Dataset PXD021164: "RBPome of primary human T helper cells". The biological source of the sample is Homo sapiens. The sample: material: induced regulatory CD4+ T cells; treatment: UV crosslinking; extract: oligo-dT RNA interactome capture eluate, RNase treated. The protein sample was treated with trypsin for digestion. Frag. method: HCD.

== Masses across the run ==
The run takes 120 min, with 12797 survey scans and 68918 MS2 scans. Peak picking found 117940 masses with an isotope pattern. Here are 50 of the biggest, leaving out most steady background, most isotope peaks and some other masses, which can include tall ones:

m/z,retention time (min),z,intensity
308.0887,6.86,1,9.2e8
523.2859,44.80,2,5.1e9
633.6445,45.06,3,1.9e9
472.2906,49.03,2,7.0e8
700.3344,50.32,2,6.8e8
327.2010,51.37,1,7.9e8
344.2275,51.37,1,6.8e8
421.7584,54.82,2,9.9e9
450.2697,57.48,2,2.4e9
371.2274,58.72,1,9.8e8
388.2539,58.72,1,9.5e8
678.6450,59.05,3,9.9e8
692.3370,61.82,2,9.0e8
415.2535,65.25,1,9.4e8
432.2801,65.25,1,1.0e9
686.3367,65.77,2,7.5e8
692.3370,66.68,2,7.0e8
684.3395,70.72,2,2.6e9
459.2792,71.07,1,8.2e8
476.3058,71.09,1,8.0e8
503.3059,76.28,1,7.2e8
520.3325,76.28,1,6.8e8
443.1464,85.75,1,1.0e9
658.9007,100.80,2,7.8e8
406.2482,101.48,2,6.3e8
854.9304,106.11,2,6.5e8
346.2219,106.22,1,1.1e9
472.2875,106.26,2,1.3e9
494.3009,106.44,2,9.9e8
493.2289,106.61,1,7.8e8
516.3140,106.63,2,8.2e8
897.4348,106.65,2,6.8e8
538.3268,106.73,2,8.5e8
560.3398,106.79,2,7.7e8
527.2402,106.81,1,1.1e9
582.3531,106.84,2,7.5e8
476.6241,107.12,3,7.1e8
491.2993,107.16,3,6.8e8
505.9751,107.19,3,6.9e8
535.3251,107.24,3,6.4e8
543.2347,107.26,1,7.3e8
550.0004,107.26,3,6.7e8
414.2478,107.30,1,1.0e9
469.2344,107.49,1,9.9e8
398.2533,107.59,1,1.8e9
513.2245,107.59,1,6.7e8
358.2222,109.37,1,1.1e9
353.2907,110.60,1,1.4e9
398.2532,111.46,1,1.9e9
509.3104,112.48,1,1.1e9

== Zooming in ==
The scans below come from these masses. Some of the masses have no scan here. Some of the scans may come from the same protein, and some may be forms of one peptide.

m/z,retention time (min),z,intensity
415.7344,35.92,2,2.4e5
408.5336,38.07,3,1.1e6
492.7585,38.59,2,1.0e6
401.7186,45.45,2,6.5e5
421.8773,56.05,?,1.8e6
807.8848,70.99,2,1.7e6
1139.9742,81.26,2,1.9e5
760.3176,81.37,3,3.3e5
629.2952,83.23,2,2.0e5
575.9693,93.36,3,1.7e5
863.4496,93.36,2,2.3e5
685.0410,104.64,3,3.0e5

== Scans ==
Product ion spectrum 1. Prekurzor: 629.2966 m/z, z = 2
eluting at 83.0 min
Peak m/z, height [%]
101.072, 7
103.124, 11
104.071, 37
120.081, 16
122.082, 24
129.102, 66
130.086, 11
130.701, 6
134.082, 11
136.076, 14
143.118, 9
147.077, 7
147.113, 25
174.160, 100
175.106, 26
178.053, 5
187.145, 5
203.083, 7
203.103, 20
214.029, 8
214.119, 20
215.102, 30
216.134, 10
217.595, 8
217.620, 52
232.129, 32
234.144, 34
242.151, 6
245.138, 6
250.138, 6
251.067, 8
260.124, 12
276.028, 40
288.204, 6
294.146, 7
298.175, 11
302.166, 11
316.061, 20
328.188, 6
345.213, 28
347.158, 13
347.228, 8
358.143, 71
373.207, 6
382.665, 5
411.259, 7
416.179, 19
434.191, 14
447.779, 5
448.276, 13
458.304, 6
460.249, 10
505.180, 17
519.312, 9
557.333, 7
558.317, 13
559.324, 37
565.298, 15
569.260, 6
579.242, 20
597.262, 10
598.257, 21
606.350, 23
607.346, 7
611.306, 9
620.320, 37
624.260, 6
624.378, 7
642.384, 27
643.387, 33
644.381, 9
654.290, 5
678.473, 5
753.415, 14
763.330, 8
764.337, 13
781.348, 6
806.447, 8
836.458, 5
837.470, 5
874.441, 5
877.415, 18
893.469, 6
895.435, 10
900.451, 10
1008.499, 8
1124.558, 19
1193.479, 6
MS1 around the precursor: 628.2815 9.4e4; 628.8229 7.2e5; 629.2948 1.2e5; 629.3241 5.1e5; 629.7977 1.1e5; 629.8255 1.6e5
Proposed peptide: [Gln->pyro-Glu]-QVM[Oxidation]M[Oxidation]FSATLSK
Assignment confidence: confident
From: Spliceosome RNA helicase DDX39B (DDX39B, Q13838)
Assignments: 101.072 is immonium Q; 120.081 is immonium F; 129.102 is y1-18; 130.086 is y1-17; 147.113 is y1; 216.134 is y2-18; 234.144 is y2; 294.146 is b3-64; 347.228 is y3; 358.143 is b3; 448.276 is y4; 505.180 is b4; 519.312 is y5; 606.350 is y6; 753.415 is y7; 900.451 is y8

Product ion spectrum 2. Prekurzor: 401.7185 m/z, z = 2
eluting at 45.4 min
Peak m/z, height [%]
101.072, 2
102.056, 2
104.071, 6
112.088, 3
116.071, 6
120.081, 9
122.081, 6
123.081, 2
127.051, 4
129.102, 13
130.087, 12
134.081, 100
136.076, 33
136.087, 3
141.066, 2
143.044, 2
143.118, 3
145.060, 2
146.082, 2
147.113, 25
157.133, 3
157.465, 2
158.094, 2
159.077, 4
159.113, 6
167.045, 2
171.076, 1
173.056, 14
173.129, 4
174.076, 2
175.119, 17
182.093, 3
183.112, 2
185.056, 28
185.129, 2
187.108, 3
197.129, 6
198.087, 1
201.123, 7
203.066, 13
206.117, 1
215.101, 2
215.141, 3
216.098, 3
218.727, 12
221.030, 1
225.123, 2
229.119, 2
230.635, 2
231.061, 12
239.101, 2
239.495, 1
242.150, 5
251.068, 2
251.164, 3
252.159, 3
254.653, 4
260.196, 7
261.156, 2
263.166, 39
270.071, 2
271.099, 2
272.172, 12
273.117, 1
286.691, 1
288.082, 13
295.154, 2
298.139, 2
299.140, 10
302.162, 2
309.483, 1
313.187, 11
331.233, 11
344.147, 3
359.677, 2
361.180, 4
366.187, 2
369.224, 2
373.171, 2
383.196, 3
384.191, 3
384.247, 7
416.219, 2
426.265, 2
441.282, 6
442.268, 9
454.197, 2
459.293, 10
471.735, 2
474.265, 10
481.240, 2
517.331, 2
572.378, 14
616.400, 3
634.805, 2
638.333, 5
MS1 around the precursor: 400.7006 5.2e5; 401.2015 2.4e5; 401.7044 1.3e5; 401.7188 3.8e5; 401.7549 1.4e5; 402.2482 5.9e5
Proposed peptide: EVDQAIK
Assignment confidence: fairly confident
From: Thioredoxin-like protein 4B (TXNL4B, Q9NX01)
Assignments: 101.072 is immonium Q; 102.056 is a1; 129.102 is y1-18; 130.087 is y1-17; 147.113 is y1; 201.123 is a2; 229.119 is b2; 260.196 is y2; 331.233 is y3; 344.147 is b3; 441.282 is y4-18; 442.268 is y4-17; 454.197 is b4-18; 459.293 is y4

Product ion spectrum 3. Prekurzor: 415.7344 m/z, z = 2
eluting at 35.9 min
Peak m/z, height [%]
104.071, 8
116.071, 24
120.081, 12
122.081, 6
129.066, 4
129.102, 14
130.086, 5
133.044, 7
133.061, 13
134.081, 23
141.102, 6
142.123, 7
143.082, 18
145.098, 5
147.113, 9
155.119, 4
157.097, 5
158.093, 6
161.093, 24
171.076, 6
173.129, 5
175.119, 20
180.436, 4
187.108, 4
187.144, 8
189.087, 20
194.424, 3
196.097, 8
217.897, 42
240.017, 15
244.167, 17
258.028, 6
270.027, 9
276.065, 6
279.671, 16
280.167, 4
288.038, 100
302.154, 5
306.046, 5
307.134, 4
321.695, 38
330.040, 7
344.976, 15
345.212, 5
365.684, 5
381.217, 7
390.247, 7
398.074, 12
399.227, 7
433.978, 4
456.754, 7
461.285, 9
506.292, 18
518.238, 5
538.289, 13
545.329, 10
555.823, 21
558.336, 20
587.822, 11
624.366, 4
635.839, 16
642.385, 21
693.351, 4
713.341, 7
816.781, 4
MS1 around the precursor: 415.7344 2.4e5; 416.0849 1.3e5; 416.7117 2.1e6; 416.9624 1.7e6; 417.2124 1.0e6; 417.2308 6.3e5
Proposed peptide: STPSLTPK
Assignment confidence: fairly confident
From: Cytoplasmic polyadenylation element-binding protein 2 (CPEB2, Q7Z5Q1)
Assignments: 129.102 is y1-18; 130.086 is y1-17; 147.113 is y1; 161.093 is a2; 171.076 is b2-18; 189.087 is b2; 244.167 is y2; 321.695 is y6^2; 345.212 is y3; 399.227 is internal-TPSL; 545.329 is y5; 624.366 is y6-18; 642.385 is y6

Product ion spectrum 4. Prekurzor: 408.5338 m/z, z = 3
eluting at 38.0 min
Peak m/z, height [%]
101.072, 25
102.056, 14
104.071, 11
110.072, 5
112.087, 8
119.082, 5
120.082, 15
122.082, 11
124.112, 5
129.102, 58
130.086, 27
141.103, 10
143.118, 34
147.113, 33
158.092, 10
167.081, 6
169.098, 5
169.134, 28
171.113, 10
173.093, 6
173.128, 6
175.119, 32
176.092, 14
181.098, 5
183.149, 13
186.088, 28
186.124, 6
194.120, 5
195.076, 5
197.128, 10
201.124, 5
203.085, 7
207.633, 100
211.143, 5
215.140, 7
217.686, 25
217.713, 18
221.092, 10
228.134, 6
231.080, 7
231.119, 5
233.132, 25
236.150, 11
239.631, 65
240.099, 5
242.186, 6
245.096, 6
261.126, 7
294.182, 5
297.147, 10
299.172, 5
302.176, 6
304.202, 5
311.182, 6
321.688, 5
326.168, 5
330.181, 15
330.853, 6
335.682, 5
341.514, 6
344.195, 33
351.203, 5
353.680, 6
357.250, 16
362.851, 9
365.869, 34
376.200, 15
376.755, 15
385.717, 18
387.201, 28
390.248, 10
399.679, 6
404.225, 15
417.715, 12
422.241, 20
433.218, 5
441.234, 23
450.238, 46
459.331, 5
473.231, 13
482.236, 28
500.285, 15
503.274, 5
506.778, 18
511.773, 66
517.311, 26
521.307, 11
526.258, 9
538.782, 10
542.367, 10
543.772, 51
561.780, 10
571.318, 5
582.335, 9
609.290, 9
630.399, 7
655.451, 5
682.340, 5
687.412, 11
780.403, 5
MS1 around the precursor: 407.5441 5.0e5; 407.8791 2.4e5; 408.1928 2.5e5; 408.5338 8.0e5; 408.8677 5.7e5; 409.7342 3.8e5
Proposed peptide: M[Oxidation]LEQLDM[Oxidation]RR
Assignment confidence: fairly confident
From: Spliceosome RNA helicase DDX39B (DDX39B, Q13838) (or a close relative)
Assignments: 101.072 is immonium Q; 102.056 is immonium E; 112.087 is immonium R-17; 158.092 is y1-17; 175.119 is y1; 197.128 is b2-64; 207.633 is y3-64^2; 231.119 is y3-17^2; 233.132 is a2; 239.631 is y3^2; 261.126 is b2; 297.147 is y4^2; 385.717 is y6-64^2; 387.201 is prec-64^3; 417.715 is y6^2; 450.238 is y7-64^2; 473.231 is y7-18^2; 482.236 is y7^2; 506.778 is y8-64^2; 538.782 is y8^2; 682.340 is b6-64

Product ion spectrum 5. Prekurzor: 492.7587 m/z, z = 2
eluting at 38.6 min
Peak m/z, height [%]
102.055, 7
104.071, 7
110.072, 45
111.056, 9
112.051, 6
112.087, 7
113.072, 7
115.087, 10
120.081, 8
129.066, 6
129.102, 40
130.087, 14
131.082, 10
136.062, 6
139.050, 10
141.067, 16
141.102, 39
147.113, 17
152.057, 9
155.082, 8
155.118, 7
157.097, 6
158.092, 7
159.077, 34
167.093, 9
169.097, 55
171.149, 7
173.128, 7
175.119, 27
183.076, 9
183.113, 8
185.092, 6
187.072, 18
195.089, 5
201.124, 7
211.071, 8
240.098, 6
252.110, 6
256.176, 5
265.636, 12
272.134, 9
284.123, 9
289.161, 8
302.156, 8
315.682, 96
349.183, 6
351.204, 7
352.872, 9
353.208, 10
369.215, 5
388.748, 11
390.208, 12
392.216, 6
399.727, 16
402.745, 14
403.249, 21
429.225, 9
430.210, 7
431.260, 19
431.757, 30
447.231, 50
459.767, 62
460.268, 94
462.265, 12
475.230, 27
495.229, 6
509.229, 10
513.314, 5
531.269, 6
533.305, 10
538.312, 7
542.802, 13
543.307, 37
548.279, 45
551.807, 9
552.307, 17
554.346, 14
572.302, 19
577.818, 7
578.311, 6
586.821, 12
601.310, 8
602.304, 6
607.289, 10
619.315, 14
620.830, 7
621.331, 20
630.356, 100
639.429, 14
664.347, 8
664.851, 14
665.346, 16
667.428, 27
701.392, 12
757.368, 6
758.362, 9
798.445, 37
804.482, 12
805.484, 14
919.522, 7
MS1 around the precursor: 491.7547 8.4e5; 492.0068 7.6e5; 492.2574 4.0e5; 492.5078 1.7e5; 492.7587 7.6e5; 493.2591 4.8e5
Proposed peptide: GEPAPALSSR
Assignment confidence: confident
From: mRNA decay activator protein ZFP36L1 (ZFP36L1, Q07352)
Assignments: 102.055 is immonium E; 112.087 is immonium R-17; 158.092 is y1-17; 159.077 is a2; 175.119 is y1; 187.072 is b2; 284.123 is b3; 315.682 is y6^2; 349.183 is y3; 351.204 is y7^2; 369.215 is internal-PALS; 399.727 is y8^2; 462.265 is y4; 533.305 is y5; 630.356 is y6; 701.392 is y7; 798.445 is y8

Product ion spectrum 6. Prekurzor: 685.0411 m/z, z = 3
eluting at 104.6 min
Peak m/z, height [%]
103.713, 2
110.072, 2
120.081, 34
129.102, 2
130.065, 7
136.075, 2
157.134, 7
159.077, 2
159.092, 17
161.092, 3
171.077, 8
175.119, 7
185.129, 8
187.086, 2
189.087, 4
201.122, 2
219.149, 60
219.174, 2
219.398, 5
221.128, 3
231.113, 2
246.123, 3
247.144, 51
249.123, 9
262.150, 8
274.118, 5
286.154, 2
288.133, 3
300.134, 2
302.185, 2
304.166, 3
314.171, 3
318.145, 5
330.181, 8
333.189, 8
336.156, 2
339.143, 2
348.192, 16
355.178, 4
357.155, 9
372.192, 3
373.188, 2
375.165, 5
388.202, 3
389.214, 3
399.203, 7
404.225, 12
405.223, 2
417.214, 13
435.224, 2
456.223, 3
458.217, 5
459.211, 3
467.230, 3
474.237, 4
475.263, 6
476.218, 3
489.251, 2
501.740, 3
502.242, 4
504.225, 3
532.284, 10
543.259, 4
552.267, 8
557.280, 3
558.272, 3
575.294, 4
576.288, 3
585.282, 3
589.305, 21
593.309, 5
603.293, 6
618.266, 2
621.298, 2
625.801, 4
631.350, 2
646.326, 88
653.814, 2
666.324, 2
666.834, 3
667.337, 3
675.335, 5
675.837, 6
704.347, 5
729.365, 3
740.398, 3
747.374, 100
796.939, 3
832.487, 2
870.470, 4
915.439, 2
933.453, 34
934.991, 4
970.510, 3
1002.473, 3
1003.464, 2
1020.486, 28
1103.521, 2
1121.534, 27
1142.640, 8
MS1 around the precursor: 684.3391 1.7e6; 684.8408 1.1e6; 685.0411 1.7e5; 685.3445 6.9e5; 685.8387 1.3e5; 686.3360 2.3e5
Proposed peptide: LAEFLAEHPNVTLTISAAR
Assignment confidence: fairly confident
From: DNA dC->dU-editing enzyme APOBEC-3F (APOBEC3F, Q8IUX4)
Assignments: 110.072 is immonium H; 120.081 is immonium F; 157.134 is a2; 175.119 is y1; 185.129 is b2; 314.171 is b3; 404.225 is y4; 631.350 is y12-18^2; 740.398 is y14^2; 796.939 is y15^2; 832.487 is y8; 870.470 is y16^2; 934.991 is y17^2; 970.510 is y18^2; 1142.640 is y11
Probably co-isolated: VFTSWTGGGAAASR (2+, m/z 684.34): 247.144 is b2; 262.150 is y2; 333.189 is y3; 348.192 is b3; 435.224 is b4; 475.263 is y5; 532.284 is y6; 589.305 is y7; 621.298 is b5; 646.326 is y8; 747.374 is y9; 933.453 is y10; 1020.486 is y11; 1121.534 is y12

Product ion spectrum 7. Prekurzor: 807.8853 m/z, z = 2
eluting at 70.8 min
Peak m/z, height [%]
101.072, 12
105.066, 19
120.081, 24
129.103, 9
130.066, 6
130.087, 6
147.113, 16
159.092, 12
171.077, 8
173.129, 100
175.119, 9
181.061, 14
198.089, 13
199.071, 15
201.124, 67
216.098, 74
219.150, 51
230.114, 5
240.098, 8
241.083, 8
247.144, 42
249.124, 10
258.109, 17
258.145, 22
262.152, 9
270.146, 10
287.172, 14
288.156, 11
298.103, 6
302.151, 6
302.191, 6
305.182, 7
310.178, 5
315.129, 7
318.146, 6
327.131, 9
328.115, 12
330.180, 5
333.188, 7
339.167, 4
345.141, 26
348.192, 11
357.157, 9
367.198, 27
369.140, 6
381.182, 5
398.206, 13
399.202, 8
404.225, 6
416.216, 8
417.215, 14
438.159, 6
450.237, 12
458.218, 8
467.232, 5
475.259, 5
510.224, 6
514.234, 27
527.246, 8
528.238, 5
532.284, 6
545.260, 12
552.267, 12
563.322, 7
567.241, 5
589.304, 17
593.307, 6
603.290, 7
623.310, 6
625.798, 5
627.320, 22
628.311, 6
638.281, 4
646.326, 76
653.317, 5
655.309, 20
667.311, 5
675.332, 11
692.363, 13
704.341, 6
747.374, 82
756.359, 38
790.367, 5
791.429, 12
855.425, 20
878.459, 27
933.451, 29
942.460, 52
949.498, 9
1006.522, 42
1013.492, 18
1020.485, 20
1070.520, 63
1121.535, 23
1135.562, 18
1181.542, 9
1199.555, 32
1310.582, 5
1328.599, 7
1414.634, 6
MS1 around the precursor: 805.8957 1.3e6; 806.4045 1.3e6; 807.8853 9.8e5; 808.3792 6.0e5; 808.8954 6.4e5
Proposed peptide: SLSQEGASVEIM[Oxidation]GYK
Assignment confidence: confident
From: DNA dC->dU-editing enzyme APOBEC-3F (APOBEC3F, Q8IUX4)
Assignments: 101.072 is immonium Q; 129.103 is y1-18; 130.087 is y1-17; 147.113 is y1; 173.129 is a2; 198.089 is internal-GAS-18; 201.124 is b2; 216.098 is internal-GAS; 240.098 is internal-EGA-18; 258.109 is internal-EGA; 258.145 is internal-ASV; 270.146 is b3-18; 288.156 is b3; 310.178 is y2; 315.129 is internal-QEG; 318.146 is internal-IM[Oxidation]G; 327.131 is internal-SQE-18; 345.141 is internal-SQE; 367.198 is y3; 398.206 is b4-18; 416.216 is b4; 450.237 is y4-64; 514.234 is y4; 527.246 is b5-18; 528.238 is b5-17; 545.260 is b5; 563.322 is y5-64; 627.320 is y5; 655.309 is b7-18; 692.363 is y6-64; 756.359 is y6; 791.429 is y7-64; 855.425 is y7; 878.459 is y8-64; 942.460 is y8; 949.498 is y9-64; 1006.522 is y10-64; 1013.492 is y9; 1070.520 is y10; 1135.562 is y11-64; 1181.542 is y11-18; 1199.555 is y11; 1310.582 is y12-17; 1414.634 is y13

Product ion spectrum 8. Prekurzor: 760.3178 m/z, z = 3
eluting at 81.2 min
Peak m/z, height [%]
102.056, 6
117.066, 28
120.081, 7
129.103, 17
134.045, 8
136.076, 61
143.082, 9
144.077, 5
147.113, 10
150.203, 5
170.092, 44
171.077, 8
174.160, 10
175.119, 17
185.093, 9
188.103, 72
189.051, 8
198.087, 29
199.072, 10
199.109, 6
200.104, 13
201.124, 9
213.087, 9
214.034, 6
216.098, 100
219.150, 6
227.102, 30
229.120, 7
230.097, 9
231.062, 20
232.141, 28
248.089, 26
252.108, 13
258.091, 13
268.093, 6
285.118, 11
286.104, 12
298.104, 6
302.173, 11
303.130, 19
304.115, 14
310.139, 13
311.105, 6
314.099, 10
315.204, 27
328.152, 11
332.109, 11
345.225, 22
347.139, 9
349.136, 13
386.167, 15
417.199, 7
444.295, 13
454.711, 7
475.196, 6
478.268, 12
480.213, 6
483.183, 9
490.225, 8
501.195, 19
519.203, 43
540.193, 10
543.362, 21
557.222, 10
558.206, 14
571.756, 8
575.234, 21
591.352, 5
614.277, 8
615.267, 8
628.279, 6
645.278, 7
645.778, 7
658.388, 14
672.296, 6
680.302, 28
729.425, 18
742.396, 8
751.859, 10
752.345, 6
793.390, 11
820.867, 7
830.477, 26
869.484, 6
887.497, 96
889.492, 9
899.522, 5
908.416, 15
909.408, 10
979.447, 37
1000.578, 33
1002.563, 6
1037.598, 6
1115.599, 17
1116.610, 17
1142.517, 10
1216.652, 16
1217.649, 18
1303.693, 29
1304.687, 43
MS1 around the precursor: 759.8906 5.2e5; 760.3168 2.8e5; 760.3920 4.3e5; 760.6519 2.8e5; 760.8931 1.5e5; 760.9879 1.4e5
Proposed peptide: GH[Carbamidomethyl]LDAELDAYM[Oxidation]AQTDPETND
Assignment confidence: leaning
From: Chromatin target of PRMT1 protein (CHTOP, Q9Y3Y2), if the peptide is right
Assignments: 102.056 is immonium E; 134.045 is y1; 136.076 is immonium Y; 231.062 is y2-17; 248.089 is y2; 252.108 is b2; 310.139 is internal-PET-18; 328.152 is internal-PET; 332.109 is y3-17; 347.139 is internal-M[Oxidation]AQ; 349.136 is y3; 454.711 is b8^2; 480.213 is b4; 490.225 is b9^2; 557.222 is y5-18; 558.206 is y5-17; 571.756 is b10^2; 575.234 is y5; 645.278 is b11^2; 645.778 is b11^2+i; 680.302 is b6; 793.390 is b7; 908.416 is b8; 979.447 is b9; 1142.517 is b10

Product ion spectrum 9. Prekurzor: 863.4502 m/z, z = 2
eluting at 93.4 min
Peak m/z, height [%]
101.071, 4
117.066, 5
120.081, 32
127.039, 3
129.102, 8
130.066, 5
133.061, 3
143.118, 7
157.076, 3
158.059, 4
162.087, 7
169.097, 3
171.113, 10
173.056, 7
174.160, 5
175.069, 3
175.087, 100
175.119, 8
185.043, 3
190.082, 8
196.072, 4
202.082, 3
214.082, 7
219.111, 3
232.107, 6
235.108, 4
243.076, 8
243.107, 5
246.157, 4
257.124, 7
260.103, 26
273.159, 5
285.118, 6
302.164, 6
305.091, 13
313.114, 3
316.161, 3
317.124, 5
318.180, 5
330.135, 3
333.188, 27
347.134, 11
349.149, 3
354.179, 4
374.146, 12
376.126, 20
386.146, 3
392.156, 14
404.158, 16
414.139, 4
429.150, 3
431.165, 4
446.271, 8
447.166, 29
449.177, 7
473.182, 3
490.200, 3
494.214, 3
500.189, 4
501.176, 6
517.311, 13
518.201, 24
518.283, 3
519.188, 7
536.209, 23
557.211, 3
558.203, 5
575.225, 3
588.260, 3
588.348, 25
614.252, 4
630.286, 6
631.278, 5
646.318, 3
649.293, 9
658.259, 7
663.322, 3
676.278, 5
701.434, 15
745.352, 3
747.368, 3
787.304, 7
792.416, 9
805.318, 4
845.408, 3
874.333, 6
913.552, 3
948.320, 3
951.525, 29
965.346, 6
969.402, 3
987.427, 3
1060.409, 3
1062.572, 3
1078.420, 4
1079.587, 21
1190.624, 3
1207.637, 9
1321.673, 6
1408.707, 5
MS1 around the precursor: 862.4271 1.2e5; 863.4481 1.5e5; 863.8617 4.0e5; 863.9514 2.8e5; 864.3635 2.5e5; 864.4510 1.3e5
Proposed peptide: VAFSNQQSYIAAISAR
Assignment confidence: confident
From: Cytoplasmic polyadenylation element-binding protein 2 (CPEB2, Q7Z5Q1) (or a close relative)
Assignments: 101.071 is immonium Q; 120.081 is immonium F; 143.118 is a2; 171.113 is b2; 175.119 is y1; 246.157 is y2; 316.161 is y3-17; 318.180 is b3; 333.188 is y3; 349.149 is internal-FSN; 446.271 is y4; 517.311 is y5; 588.348 is y6; 630.286 is b6-17; 701.434 is y7; 951.525 is y9; 1062.572 is y10-17; 1079.587 is y10; 1190.624 is y11-17; 1207.637 is y11; 1321.673 is y12; 1408.707 is y13

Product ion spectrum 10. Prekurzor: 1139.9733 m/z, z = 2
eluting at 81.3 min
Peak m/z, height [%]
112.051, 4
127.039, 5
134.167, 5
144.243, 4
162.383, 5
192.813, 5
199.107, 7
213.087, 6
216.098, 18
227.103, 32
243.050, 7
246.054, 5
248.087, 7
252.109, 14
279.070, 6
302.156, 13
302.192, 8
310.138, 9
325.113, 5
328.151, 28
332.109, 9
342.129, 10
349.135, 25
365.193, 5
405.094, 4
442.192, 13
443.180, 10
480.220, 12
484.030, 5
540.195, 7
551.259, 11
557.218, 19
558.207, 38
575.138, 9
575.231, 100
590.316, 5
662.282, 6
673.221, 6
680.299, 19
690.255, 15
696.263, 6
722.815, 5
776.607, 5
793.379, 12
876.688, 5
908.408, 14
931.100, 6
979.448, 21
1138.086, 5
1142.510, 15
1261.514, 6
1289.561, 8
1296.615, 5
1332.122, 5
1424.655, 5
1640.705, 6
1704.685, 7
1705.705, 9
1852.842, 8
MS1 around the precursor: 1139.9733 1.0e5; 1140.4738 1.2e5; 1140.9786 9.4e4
Proposed peptide: [Carbamidomethyl]-GHLDAELDAYM[Oxidation]AQTDPETND
Assignment confidence: tentative
Runners-up: GH[Carbamidomethyl]LDAELDAYM[Oxidation]AQTDPETND (doubtful)
The doubt is over which residue is modified.
From: Chromatin target of PRMT1 protein (CHTOP, Q9Y3Y2), if the peptide is right
Assignments (top candidate): 199.107 is internal-PE-28; 213.087 is internal-DP; 216.098 is internal-TN; 227.103 is internal-PE; 248.087 is y2; 252.109 is b2; 310.138 is internal-PET-18; 328.151 is internal-PET; 332.109 is y3-17; 342.129 is internal-DPE; 349.135 is y3; 365.193 is b3; 442.192 is internal-QTDP; 443.180 is internal-TDPE; 480.220 is b4; 551.259 is b5; 557.218 is y5-18; 558.207 is y5-17; 575.231 is y5; 662.282 is b6-18; 680.299 is b6; 690.255 is y6; 793.379 is b7; 908.408 is b8; 979.448 is b9; 1142.510 is b10

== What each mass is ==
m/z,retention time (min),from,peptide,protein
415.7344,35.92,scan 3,STPSLTPK,CPEB2
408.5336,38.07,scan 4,M[Oxidation]LEQLDM[Oxidation]RR,DDX39B (or a close relative)
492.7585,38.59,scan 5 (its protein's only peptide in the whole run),GEPAPALSSR,ZFP36L1 (rests on one peptide)
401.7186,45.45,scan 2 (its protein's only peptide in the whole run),EVDQAIK,TXNL4B (rests on one peptide)
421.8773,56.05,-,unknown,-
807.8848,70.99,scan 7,SLSQEGASVEIM[Oxidation]GYK,APOBEC3F
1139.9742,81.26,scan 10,[Carbamidomethyl]-GHLDAELDAYM[Oxidation]AQTDPETND (uncertain),"CHTOP, if the peptide is right"
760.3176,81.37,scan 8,GH[Carbamidomethyl]LDAELDAYM[Oxidation]AQTDPETND (uncertain),"CHTOP, if the peptide is right"
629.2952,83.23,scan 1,[Gln->pyro-Glu]-QVM[Oxidation]M[Oxidation]FSATLSK,DDX39B
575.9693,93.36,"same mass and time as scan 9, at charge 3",VAFSNQQSYIAAISAR,CPEB2 (or a close relative)
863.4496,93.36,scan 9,VAFSNQQSYIAAISAR,CPEB2 (or a close relative)
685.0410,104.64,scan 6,LAEFLAEHPNVTLTISAAR,APOBEC3F

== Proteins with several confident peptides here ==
- Scans 1 and 4: 2 peptides of Spliceosome RNA helicase DDX39B (DDX39B, Q13838). These scans cover residues 201-209 and 223-233 of its 428 residues. 1 of the peptides could also come from a close relative.
- Scans 3 and 9: 2 peptides of Cytoplasmic polyadenylation element-binding protein 2 (CPEB2, Q7Z5Q1). These scans cover residues 183-190 and 487-502 of its 589 residues. 1 of the peptides could also come from a close relative.
- Scans 6 and 7: 2 peptides of DNA dC->dU-editing enzyme APOBEC-3F (APOBEC3F, Q8IUX4). These scans cover residues 103-121 and 320-334 of its 373 residues.